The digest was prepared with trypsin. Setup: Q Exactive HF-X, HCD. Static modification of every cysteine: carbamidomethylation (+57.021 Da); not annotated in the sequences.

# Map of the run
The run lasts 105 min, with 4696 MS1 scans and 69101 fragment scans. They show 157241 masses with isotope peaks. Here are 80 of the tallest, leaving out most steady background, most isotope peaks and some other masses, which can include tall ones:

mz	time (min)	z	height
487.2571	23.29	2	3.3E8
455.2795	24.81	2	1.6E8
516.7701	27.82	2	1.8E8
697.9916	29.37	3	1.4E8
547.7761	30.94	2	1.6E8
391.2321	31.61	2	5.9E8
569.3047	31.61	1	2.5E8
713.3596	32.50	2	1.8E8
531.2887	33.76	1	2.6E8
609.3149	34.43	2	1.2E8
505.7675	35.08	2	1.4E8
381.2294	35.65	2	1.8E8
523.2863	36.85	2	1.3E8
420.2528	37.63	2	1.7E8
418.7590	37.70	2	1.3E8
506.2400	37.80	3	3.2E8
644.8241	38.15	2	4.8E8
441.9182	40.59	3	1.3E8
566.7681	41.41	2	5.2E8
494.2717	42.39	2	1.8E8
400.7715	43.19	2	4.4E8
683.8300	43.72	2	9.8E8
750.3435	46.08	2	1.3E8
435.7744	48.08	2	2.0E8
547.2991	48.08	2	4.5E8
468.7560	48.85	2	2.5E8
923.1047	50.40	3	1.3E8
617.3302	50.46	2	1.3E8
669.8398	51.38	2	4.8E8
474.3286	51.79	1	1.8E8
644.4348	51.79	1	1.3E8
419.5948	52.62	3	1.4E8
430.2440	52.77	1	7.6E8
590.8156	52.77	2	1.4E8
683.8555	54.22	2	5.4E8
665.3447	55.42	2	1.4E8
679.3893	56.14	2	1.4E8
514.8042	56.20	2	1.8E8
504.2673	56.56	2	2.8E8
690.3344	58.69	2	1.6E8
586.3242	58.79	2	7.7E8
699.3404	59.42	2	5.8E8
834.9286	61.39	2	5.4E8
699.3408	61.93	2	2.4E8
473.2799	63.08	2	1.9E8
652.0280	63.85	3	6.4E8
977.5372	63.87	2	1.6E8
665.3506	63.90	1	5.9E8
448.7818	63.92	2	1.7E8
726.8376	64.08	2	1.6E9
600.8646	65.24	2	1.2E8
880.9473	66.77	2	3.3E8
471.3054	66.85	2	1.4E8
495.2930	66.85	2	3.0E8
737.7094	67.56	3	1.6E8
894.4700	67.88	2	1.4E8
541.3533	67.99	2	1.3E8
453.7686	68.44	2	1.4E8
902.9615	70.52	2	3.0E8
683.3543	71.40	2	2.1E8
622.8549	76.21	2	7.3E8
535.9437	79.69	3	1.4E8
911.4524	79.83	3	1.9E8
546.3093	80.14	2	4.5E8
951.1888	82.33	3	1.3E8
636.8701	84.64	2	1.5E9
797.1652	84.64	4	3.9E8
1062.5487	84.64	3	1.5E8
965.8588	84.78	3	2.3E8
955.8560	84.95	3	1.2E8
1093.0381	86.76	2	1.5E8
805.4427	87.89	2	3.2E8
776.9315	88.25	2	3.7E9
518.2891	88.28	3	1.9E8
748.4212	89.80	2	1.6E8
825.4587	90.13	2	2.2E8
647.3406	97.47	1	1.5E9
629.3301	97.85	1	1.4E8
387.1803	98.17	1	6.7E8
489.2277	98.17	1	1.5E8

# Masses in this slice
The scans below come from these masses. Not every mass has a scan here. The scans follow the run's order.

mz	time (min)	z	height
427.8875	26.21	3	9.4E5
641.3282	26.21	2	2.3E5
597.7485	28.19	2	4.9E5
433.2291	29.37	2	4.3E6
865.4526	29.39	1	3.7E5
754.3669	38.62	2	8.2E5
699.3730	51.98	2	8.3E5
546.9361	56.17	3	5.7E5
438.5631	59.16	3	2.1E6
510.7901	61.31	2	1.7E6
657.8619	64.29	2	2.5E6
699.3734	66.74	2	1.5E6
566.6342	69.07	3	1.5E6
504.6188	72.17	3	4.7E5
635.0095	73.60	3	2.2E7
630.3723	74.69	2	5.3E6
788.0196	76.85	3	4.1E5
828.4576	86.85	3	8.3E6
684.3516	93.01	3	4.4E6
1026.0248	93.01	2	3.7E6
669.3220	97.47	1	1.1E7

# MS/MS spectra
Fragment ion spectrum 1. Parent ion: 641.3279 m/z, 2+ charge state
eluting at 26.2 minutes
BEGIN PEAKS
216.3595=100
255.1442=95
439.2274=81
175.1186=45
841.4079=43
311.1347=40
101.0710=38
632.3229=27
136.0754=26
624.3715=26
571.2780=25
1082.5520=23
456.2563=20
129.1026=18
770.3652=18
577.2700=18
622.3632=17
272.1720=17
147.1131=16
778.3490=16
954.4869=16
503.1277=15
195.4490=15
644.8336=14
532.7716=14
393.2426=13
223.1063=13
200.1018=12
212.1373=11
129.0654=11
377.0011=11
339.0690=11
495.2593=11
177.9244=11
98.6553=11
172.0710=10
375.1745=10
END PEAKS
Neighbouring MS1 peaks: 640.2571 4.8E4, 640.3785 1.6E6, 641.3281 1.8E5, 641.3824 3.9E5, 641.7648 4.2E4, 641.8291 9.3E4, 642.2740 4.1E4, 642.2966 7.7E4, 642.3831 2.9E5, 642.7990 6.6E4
Leading candidate: QAQLAAQHMQR
Assignment confidence: firm, 99%
Competing matches: n/a
Fragment matches:
y1 175.12
y7 841.41
b3-NH3 311.13
a1 101.07
precursor-H2O++ 632.32
y4 571.28
y9 1082.55
y6 770.37
y8 954.49
b2 200.10
b5-NH3 495.26

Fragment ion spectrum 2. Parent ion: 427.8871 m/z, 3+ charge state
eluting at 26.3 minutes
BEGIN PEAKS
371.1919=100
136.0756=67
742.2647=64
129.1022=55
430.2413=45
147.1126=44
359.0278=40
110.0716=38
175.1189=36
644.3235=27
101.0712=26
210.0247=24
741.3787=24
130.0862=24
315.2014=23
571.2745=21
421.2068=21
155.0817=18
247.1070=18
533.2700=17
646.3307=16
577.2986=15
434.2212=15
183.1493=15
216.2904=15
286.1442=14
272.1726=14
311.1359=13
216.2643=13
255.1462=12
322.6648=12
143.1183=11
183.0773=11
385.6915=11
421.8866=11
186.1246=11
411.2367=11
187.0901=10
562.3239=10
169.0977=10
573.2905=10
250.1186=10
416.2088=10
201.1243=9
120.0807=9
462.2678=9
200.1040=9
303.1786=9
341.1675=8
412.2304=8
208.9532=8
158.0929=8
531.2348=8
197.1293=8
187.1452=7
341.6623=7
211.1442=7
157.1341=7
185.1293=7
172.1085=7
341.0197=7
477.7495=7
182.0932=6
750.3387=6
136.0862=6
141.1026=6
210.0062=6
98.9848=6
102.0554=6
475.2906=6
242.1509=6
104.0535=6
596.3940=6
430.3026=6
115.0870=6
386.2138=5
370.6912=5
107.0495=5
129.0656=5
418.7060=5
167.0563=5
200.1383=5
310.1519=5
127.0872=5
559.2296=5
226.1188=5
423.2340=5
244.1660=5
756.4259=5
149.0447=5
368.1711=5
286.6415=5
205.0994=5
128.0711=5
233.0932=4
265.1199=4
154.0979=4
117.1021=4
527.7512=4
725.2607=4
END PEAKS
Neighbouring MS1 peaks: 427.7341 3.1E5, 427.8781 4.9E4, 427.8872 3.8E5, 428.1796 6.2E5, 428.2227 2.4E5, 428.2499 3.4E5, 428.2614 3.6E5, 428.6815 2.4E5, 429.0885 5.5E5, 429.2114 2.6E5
The same neutral mass as scan 1, in a different charge state and at about the same time. Shared peaks include that scan's b2, y1 and y4.
Leading candidate: QAQLAAQHMQR
Assignment confidence: firm, 99%
Competing matches: n/a
Fragment matches:
Imm-H 110.07
y1 175.12
a1 101.07
y4 571.27
y7++ 421.21
y9-NH3++ 533.27
y10++ 577.30
y3 434.22
y4++ 286.14
b3-NH3 311.14
b2-NH3 183.08
y6++ 385.69
precursor-H2O+++ 421.89
b8-NH3++ 416.21
b2 200.10
y2 303.18
y1-NH3 158.09
y5-NH3++ 341.66
a2 172.11
y8++ 477.75
b2-H2O 182.09
Imm-M 104.05
b3-H2O 310.15
b4-H2O 423.23

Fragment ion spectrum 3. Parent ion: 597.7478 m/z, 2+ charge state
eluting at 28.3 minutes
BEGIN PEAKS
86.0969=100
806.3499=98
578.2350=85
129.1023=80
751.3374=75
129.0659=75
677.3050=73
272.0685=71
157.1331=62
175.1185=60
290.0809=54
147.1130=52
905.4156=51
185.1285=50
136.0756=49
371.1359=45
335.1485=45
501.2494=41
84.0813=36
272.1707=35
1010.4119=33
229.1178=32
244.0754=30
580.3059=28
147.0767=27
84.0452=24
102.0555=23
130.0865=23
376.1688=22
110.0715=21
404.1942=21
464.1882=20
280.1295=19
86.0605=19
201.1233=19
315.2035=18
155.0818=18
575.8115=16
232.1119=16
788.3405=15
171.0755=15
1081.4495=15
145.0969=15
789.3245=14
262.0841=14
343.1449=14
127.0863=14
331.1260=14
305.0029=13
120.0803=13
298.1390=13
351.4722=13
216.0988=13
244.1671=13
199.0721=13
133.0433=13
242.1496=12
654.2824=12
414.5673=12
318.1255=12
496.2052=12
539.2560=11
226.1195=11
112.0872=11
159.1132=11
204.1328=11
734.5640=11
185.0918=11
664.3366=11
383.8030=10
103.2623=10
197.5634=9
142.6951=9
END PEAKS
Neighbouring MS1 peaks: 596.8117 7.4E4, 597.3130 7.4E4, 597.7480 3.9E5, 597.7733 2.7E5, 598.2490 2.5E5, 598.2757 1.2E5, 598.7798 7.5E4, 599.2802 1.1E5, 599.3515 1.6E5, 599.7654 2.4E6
Leading candidate: ECVEVNECR
Assignment confidence: firm, 99%
Competing matches: n/a
Fragment matches:
y6 806.35
y4 578.24
y5 677.31
b2-H2O 272.07
y1 175.12
b2 290.08
y7 905.42
b3-H2O 371.14
y2 335.15
Imm-E-H2O 84.05
a1 102.06
y3 464.19
y6-H2O 788.34
y6-NH3 789.32
a2 262.08
Imm-C(cam) 133.04
y2-NH3 318.13
Imm-R-NH3 112.09

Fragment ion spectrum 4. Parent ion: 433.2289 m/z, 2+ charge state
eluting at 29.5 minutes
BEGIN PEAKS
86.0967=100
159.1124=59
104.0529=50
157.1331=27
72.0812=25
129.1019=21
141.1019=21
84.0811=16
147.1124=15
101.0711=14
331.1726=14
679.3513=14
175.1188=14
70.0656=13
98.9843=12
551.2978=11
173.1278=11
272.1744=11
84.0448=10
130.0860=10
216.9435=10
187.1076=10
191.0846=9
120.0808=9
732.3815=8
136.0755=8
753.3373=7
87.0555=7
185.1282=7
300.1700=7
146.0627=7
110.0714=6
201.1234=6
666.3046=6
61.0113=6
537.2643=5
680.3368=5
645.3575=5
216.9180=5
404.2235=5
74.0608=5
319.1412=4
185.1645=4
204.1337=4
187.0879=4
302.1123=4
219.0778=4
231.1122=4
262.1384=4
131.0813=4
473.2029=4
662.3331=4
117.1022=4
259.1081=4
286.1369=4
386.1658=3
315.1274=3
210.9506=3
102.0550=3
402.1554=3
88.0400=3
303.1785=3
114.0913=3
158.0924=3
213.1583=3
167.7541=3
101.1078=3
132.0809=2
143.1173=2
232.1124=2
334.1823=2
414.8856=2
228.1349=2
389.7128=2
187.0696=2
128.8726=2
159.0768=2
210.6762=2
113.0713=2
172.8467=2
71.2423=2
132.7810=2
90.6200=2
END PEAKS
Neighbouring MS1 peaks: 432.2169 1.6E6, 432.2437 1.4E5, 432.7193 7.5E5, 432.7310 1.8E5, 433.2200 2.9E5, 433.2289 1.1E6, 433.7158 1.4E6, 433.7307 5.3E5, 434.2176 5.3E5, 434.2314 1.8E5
Leading candidate: SVQFTQR
Assignment confidence: good, 90%
Competing matches: n/a
Fragment matches:
a2 159.11
Imm-V 72.08
Imm-Q 101.07
y5-H2O++ 331.17
y5 679.35
y1 175.12
y4 551.30
Imm-Q-NH3 84.04
b2 187.11
Imm-F 120.08
y3 404.22
Imm-T 74.06
y5-NH3 662.33
y2 303.18
y1-NH3 158.09
y6++ 389.71

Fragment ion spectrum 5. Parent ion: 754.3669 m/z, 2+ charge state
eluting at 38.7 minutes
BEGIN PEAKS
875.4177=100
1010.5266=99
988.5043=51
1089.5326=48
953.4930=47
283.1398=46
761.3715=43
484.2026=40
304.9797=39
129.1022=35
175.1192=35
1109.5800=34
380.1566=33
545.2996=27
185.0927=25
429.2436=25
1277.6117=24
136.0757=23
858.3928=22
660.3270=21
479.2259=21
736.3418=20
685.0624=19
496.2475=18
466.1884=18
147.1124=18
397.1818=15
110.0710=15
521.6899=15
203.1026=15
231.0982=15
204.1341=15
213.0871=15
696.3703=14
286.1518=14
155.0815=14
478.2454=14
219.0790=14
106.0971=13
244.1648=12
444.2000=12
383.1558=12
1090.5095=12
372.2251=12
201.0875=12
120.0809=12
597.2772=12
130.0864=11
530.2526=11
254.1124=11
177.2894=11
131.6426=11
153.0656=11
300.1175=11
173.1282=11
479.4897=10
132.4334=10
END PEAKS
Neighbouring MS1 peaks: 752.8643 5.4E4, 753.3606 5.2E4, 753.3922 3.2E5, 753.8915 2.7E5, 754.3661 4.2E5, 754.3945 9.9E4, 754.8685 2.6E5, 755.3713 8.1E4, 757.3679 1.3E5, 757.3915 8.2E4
Leading candidate: ETSTTLNTDEAVAR
Assignment confidence: firm, 99%
Competing matches: n/a
Fragment matches:
y8 875.42
y9 988.50
y10 1089.53
y7 761.37
y1 175.12
y5 545.30
y12 1277.61
y8-NH3 858.39
y6 660.33
a2 203.10
b2 231.10
b2-H2O 213.09
b3-H2O 300.12

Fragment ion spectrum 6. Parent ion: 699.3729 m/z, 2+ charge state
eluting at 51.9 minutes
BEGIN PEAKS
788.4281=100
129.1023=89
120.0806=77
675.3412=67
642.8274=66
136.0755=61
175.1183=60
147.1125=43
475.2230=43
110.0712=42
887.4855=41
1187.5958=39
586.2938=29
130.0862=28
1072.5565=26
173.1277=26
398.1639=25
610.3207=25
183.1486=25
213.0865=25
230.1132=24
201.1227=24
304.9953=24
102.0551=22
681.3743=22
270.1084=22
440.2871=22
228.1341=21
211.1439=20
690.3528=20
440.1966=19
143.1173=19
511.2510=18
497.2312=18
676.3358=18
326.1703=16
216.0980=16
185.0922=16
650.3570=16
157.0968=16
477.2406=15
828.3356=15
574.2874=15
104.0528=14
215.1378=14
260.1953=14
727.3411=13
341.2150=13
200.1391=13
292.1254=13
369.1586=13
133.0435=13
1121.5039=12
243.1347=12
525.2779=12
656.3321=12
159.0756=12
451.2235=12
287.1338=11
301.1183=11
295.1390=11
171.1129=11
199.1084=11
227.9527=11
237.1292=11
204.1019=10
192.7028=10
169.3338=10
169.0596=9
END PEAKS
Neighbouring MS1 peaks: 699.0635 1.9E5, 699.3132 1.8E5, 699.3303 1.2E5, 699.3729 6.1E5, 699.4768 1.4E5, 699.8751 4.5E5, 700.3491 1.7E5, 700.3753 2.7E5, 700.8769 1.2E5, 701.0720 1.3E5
Leading candidate: LPDGQVITVGNER
Assignment confidence: firm, 99%
Competing matches: n/a
Fragment matches:
y7 788.43
y6 675.34
y12++ 642.83
y1 175.12
y4 475.22
y8 887.49
y11 1187.60
y10 1072.56
int. PDGQ 398.16
b6 610.32
a2 183.15
Imm-E 102.06
int. PDG 270.11
b2 211.14
b5 511.25
int. PDGQV 497.23
b3 326.17
y5 574.29
int. QVI 341.22
y2-NH3 287.13

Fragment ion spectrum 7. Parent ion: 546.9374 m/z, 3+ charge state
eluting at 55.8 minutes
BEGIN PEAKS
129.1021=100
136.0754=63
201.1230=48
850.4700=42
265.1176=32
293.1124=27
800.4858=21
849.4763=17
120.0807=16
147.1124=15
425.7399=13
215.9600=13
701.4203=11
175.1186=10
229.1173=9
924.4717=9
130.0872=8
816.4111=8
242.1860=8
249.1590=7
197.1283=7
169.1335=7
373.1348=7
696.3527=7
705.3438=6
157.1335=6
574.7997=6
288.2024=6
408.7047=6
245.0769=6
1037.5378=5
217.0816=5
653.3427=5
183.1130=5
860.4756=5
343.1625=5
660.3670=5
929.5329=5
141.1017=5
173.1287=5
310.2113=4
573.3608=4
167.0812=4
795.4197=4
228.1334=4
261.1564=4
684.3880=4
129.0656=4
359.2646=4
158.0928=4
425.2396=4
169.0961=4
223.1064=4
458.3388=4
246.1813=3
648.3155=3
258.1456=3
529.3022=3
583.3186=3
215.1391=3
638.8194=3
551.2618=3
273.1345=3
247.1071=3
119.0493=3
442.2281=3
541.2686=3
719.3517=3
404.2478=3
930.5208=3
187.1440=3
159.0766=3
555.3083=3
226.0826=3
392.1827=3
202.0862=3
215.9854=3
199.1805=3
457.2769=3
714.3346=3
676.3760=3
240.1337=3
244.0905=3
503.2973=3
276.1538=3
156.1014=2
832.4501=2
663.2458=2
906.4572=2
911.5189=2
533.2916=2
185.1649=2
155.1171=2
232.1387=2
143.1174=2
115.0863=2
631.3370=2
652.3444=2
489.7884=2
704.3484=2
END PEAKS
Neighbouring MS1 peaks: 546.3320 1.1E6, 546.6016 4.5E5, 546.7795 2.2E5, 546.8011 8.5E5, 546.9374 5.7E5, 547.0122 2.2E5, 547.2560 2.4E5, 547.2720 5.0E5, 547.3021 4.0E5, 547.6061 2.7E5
Leading candidate: DLDEQIEVYEKEK with an M+1 precursor
Assignment confidence: firm, 99%
Competing matches: n/a
Fragment matches:
y1-H2O 129.10
Imm-Y 136.08
a2 201.12
y1 147.11
b2 229.12
y7 924.47
y1-NH3 130.09
int. DEQ 373.13
y5 696.35
y11++ 705.34
y9-NH3++ 574.80
y8 1037.54
y6 795.42
y2-H2O 258.15
y10-H2O++ 638.82
y3 404.25
int. EVY 392.18
b6 714.33
y2 276.15
y7-H2O 906.46
y4 533.29

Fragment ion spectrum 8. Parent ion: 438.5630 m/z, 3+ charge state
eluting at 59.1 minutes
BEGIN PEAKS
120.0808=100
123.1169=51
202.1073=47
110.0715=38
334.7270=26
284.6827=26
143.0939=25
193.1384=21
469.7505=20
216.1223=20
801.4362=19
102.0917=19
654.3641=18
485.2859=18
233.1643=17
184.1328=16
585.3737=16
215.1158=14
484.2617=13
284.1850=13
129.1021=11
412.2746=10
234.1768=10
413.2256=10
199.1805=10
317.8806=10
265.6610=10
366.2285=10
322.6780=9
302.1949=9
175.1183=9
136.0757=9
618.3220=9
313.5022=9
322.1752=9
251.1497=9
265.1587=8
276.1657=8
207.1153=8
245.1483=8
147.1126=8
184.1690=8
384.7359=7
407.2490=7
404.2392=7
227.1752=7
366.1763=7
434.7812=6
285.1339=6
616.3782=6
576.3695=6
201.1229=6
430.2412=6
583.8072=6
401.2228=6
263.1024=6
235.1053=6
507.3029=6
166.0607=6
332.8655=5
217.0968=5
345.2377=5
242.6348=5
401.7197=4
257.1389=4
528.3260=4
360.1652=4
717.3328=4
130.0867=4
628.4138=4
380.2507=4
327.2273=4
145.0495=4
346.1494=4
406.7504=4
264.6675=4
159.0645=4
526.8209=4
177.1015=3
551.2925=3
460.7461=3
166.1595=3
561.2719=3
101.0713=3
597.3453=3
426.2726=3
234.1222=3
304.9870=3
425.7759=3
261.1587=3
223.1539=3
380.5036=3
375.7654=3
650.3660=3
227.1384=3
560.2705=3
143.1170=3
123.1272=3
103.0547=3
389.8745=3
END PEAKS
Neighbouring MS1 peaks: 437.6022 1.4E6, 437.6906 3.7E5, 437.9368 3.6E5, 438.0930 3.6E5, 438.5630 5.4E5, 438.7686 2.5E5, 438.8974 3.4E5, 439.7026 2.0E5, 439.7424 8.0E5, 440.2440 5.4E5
Leading candidate: FDIHFGIAHTR
Assignment confidence: firm, 99%
Competing matches: n/a
Fragment matches:
Imm-F 120.08
Imm-H 110.07
y8++ 469.75
y7 801.44
y6 654.36
y4 484.26
y3 413.23
y1 175.12
y8+++ 313.50
y2 276.17
y3++ 207.12
int. DIH 366.18
y10++ 583.81
y7++ 401.22
b2 263.10
a2 235.11
y4++ 242.63
b6 717.33
y8-H2O++ 460.75
b10-H2O++ 561.27
y5 597.35
y4-NH3++ 234.12

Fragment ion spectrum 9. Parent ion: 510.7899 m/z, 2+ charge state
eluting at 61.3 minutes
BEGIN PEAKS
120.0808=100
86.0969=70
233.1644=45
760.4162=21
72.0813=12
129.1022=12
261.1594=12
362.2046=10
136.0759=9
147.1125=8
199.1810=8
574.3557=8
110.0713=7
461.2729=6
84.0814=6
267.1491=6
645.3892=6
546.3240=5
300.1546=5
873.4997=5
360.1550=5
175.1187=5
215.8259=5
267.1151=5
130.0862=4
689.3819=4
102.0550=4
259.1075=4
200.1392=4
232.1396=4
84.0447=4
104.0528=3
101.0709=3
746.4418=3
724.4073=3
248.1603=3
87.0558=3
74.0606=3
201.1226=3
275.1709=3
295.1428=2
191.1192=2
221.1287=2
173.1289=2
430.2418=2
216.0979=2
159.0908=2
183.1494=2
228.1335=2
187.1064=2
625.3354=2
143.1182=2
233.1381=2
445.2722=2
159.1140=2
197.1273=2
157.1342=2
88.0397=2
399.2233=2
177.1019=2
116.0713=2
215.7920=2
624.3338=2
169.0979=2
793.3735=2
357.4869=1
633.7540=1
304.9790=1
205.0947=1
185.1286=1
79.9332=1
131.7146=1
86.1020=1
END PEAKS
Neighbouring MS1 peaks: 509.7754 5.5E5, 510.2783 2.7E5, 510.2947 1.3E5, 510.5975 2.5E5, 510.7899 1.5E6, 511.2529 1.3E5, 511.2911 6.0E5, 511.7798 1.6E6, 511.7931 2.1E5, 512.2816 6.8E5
Leading candidate: FLADLVNTK
Assignment confidence: firm, 99%
Competing matches: n/a
Fragment matches:
Imm-F 120.08
Imm-L/I 86.10
a2 233.16
y7 760.42
Imm-V 72.08
y1-H2O 129.10
b2 261.16
y3 362.20
y1 147.11
y5 574.36
y4 461.27
Imm-K-NH3 84.08
int. LAD 300.15
y8 873.50
y1-NH3 130.09
y6 689.38
y2 248.16
Imm-N 87.06
Imm-T 74.06
int. NT 216.10
int. LA-CO 157.13
Imm-D 88.04
int. ADLV 399.22
int. LA 185.13

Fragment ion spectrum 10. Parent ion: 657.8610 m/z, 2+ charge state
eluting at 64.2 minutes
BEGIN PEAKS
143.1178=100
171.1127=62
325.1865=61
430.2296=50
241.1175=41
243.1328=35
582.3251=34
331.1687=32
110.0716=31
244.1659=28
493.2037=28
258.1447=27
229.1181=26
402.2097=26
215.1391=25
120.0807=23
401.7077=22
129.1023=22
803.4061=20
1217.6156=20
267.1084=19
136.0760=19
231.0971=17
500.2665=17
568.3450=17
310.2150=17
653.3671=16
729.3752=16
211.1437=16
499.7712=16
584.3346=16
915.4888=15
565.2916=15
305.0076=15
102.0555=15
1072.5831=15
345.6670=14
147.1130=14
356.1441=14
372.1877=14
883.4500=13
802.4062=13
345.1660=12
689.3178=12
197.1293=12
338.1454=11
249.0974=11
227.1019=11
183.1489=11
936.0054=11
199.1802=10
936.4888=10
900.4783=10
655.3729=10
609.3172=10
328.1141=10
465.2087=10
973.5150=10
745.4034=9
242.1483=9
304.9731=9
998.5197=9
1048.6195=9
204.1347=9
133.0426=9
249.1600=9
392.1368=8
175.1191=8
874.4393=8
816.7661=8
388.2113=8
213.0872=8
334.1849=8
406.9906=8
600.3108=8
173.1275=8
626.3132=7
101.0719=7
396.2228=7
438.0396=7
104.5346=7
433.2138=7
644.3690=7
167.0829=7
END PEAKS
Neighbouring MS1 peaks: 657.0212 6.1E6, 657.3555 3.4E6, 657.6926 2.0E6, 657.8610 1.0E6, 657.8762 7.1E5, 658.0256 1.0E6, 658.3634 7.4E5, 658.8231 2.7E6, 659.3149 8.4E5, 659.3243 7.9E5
Leading candidate: IEVDLTTIPEGK
Assignment confidence: good, 90%
Competing matches: n/a
Fragment matches:
y4 430.23
b2 243.13
a2 215.14
y1-H2O 129.10
Imm-E 102.06
y10 1072.58
y1 147.11
y9 973.52
y7 745.40
y2 204.13
y6 644.37

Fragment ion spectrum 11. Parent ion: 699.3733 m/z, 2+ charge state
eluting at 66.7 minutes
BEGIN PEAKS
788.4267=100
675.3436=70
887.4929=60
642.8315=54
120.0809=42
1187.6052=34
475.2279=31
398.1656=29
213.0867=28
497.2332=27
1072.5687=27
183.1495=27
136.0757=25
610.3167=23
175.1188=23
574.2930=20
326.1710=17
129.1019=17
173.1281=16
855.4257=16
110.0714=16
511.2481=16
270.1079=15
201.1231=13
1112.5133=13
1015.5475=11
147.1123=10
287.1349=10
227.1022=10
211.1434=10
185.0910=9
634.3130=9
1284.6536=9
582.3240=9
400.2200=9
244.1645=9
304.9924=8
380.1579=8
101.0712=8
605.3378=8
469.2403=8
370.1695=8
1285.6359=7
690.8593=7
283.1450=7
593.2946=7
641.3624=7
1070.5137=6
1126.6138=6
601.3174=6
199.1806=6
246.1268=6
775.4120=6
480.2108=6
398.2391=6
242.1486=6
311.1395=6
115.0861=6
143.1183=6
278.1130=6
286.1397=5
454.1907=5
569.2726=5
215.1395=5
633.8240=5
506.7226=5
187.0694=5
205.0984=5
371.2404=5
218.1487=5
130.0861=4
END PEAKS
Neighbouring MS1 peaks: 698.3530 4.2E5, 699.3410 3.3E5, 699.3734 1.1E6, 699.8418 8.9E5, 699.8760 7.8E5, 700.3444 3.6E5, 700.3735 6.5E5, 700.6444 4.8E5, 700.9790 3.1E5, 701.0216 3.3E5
Same precursor as scan 6, but 15 min later. Recurring here: scan 6's y4, y5, y6, y7, y8, y10, y11 and y12++.
Leading candidate: LPDGQVITVGNER
Assignment confidence: firm, 99%
Competing matches: n/a
Fragment matches:
y7 788.43
y6 675.34
y8 887.49
y12++ 642.83
y11 1187.61
y4 475.23
int. PDGQ 398.17
int. PD 213.09
int. PDGQV 497.23
y10 1072.57
a2 183.15
b6 610.32
y1 175.12
y5 574.29
b3 326.17
int. TV-CO 173.13
b5 511.25
int. PDG 270.11
int. TV 201.12
y9 1015.55
y2-NH3 287.13
b2 211.14
int. PD-CO 185.09
y12-NH3++ 634.31
y12 1284.65
a6 582.32
Imm-Q 101.07
precursor-NH3++ 690.86
b6-NH3 593.29
int. GQVI 398.24
int. IT 215.14
y12-H2O++ 633.82

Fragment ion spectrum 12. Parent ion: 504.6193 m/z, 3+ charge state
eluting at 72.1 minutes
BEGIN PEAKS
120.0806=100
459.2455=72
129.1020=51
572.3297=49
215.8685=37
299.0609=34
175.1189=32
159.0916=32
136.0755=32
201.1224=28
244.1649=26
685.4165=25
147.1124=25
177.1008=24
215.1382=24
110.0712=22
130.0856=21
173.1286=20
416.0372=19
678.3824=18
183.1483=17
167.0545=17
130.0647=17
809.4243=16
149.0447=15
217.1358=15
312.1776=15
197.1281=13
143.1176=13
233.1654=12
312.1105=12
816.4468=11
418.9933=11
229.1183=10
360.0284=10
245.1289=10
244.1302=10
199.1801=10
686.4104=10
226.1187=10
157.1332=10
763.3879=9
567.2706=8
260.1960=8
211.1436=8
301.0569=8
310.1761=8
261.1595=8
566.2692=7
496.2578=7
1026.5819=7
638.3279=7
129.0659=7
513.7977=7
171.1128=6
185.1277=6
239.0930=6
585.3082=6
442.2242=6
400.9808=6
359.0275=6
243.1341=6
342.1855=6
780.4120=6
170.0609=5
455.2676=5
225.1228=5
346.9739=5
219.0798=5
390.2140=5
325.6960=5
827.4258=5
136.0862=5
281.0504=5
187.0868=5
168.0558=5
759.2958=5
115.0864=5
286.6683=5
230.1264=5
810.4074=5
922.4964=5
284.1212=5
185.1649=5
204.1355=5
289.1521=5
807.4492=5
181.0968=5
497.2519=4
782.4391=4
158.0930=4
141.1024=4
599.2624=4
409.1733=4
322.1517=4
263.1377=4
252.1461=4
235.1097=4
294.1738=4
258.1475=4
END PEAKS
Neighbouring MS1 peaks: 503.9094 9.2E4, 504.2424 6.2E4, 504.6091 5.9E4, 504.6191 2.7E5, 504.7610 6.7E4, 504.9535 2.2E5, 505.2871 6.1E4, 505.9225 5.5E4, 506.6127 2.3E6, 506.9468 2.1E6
Leading candidate: EIN[Deamidated]KPIMLIFHR
Assignment confidence: good, 90%
Competing matches: n/a
Fragment matches:
Imm-F 120.08
y3 459.25
y4 572.33
y1 175.12
y5 685.42
a2 215.14
Imm-H 110.07
b6-H2O 678.38
b7-H2O 809.42
y2 312.18
y6 816.45
y8 1026.58
y8++ 513.80
y3-NH3 442.22
b2 243.13
int. PIM 342.19
int. PIML 455.27
b2-H2O 225.12
b7 827.43
y4++ 286.67
y3++ 230.13
b7-NH3 810.41
b8-H2O 922.50
y1-NH3 158.09

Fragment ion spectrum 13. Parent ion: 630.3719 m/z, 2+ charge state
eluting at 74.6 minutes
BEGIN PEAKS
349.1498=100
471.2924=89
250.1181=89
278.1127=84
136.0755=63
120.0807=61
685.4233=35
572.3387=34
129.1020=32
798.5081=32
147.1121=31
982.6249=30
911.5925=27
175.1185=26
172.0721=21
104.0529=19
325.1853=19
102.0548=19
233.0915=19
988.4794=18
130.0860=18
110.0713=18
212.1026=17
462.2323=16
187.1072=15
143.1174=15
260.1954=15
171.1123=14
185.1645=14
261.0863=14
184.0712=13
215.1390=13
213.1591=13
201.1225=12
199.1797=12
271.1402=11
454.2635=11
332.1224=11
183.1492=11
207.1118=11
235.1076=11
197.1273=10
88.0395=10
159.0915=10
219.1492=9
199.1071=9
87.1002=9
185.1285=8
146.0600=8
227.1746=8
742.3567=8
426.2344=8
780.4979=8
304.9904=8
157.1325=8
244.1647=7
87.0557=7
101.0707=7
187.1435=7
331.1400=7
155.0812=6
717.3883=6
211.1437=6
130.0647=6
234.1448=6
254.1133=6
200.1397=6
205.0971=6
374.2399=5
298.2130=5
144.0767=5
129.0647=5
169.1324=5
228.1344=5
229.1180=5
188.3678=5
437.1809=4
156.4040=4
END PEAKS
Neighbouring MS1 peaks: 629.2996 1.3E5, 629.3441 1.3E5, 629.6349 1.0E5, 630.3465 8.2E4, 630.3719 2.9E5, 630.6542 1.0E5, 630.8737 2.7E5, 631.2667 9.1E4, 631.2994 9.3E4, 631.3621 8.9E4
Leading candidate: NYALILTPNLK
Assignment confidence: firm, 99%
Competing matches: n/a
Fragment matches:
b3 349.15
y4 471.29
a2 250.12
b2 278.11
Imm-Y 136.08
y6 685.42
y5 572.34
y1-H2O 129.10
y7 798.51
y1 147.11
y9 982.62
y8 911.59
int. PNL 325.19
y1-NH3 130.09
int. PN 212.10
b4 462.23
y2 260.20
int. TP-CO 171.11
b2-NH3 261.09
int. LT 215.14
int. LI-CO 199.18
y4-NH3 454.26
b3-NH3 332.12
int. YA-CO 207.11
int. YA 235.11
int. LT-H2O 197.13
int. TP 199.11
int. AL 185.13
int. LI 227.17
int. LTPN 426.23
y7-H2O 780.50
int. AL-CO 157.13
a1 87.06
int. LT-CO 187.14
b3-H2O 331.14
int. NL-CO 200.14
y3 374.24
int. ALI 298.21
int. NL 228.13

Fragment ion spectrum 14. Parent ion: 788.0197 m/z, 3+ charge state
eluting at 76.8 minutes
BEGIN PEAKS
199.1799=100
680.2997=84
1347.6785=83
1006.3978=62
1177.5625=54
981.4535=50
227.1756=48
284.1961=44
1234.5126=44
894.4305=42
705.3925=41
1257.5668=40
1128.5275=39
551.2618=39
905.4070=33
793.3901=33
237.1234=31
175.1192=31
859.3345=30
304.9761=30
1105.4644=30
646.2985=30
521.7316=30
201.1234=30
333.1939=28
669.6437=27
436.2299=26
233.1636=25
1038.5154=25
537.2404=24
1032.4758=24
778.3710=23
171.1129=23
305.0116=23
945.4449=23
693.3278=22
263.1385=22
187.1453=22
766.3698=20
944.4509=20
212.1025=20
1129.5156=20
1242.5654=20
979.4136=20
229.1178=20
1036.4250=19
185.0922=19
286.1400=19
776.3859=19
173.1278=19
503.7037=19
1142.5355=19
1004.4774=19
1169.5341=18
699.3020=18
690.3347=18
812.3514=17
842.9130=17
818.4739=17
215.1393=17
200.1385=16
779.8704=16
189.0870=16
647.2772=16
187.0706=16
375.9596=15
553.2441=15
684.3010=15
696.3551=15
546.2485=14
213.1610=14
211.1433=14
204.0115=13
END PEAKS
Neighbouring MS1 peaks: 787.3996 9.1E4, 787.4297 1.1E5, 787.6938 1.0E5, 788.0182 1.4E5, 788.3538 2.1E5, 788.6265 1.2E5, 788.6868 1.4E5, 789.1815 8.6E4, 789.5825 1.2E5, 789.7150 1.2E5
Leading candidate: DGRPSGECFVEFTTIDDFNR
Assignment confidence: good, 90%
Competing matches: n/a
Fragment matches:
b9 1006.40
y8 981.45
b11 1234.51
y10 1257.57
y9 1128.53
y4 551.26
y1 175.12
b8 859.33
b10 1105.46
y3 436.23
b9++ 503.70
b7 699.30
b10++ 553.24

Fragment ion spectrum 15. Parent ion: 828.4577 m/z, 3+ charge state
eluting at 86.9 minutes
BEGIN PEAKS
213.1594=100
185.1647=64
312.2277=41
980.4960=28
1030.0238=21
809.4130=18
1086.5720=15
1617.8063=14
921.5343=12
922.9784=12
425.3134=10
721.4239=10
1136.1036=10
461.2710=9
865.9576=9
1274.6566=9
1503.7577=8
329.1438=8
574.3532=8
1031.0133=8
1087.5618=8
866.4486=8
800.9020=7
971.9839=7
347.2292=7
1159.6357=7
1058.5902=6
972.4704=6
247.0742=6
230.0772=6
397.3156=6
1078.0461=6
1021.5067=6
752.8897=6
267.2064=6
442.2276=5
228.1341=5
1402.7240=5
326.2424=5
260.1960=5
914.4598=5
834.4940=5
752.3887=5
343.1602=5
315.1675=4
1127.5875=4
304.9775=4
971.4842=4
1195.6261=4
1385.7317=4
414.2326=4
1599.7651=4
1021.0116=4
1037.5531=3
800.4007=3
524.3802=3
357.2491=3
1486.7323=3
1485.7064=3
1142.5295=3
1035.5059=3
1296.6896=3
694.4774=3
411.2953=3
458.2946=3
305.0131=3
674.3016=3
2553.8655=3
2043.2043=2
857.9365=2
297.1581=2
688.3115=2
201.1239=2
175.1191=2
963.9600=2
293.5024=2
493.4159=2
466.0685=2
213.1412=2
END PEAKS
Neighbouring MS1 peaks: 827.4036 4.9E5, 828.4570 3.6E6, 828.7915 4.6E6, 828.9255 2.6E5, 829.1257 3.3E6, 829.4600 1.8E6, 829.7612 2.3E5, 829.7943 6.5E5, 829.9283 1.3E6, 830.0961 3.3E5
Leading candidate: VLVLVDNIN[Deamidated]VQDTHSIFLNSLK with an M+1 precursor
Assignment confidence: tentative, 45%
Competing matches: VLVLVDN[Deamidated]INVQDTHSIFLNSLK with an M+1 precursor (tentative, 45%)
Fragment matches (best match):
b2 213.16
a2 185.16
b3 312.23
y8 921.53
b4 425.31
y6 721.42
y4 461.27
y11 1274.66
int. VDN 329.14
y5 574.35
y14-NH3++ 13C 800.90
y17-NH3++ 13C 971.98
y3 347.23
y10 1159.64
y9 1058.59
int. DN 230.08
a4 397.32
y18-NH3++ 13C 1021.51
int. LVDN 442.23
int. NI 228.13
y12 1402.72
int. LVL 326.24
y2 260.20
y7 834.49
int. DNI 343.16
int. LNS 315.17
y17-NH3++ 971.48
y18-NH3++ 1021.01
y14-NH3++ 800.40
b5 524.38
int. SI 201.12

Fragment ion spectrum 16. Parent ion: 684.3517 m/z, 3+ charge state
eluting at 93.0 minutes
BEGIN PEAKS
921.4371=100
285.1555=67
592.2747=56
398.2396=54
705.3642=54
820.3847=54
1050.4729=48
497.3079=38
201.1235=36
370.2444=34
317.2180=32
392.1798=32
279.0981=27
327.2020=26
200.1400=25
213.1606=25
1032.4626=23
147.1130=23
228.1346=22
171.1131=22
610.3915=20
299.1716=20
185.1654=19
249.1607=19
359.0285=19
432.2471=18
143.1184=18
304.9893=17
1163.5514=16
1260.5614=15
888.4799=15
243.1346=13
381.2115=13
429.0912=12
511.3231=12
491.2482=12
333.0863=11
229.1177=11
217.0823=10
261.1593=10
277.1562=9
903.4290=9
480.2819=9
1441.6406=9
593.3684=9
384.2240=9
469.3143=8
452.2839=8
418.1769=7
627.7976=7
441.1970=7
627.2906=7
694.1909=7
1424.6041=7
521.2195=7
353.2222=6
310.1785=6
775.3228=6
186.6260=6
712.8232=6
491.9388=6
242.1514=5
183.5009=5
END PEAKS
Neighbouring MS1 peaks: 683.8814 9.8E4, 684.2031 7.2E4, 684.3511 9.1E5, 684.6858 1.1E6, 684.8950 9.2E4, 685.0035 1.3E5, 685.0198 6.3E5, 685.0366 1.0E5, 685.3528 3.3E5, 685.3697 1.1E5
Leading candidate: VANIVIYDLETDLCDGIK
Assignment confidence: firm, 99%
Competing matches: n/a
Fragment matches:
y8 921.44
b3 285.16
y5 592.27
b4 398.24
y6 705.36
y7 820.38
y9 1050.47
b5 497.31
int. DL-CO 201.12
a4 370.24
y3 317.22
int. IYD 392.18
int. YD 279.10
int. NIV 327.20
int. NI-CO 200.14
int. IV 213.16
y9-H2O 1032.46
y1 147.11
int. NI 228.13
b2 171.11
b6 610.39
int. ANI 299.17
int. IV-CO 185.17
int. IY-CO 249.16
y4 432.25
a2 143.12
y10 1163.55
y11-H2O 1260.56
b8 888.48
int. LE 243.13
b4-NH3 381.21
int. VIYD 491.25
int. CDG 333.09
int. DL 229.12
int. TD 217.08
int. IY 277.16
y8-H2O 903.43
b5-NH3 480.28
y12 1441.64
b6-NH3 593.37
a5 469.31
y12-NH3++ 712.82

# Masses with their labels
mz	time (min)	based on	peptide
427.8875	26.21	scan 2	QAQLAAQHMQR
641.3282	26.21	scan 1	QAQLAAQHMQR
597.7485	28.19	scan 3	ECVEVNECR
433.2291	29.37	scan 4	SVQFTQR
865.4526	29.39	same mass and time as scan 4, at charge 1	SVQFTQR
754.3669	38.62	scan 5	ETSTTLNTDEAVAR
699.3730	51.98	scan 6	LPDGQVITVGNER
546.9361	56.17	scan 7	DLDEQIEVYEKEK with an M+1 precursor
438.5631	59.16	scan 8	FDIHFGIAHTR
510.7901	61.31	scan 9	FLADLVNTK
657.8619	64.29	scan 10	IEVDLTTIPEGK
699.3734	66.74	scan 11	LPDGQVITVGNER
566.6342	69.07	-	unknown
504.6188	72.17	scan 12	EIN[Deamidated]KPIMLIFHR
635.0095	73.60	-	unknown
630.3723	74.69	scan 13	NYALILTPNLK
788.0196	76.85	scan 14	DGRPSGECFVEFTTIDDFNR
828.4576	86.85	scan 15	VLVLVDNIN[Deamidated]VQDTHSIFLNSLK with an M+1 precursor (uncertain)
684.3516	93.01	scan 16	VANIVIYDLETDLCDGIK
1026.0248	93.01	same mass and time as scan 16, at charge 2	VANIVIYDLETDLCDGIK
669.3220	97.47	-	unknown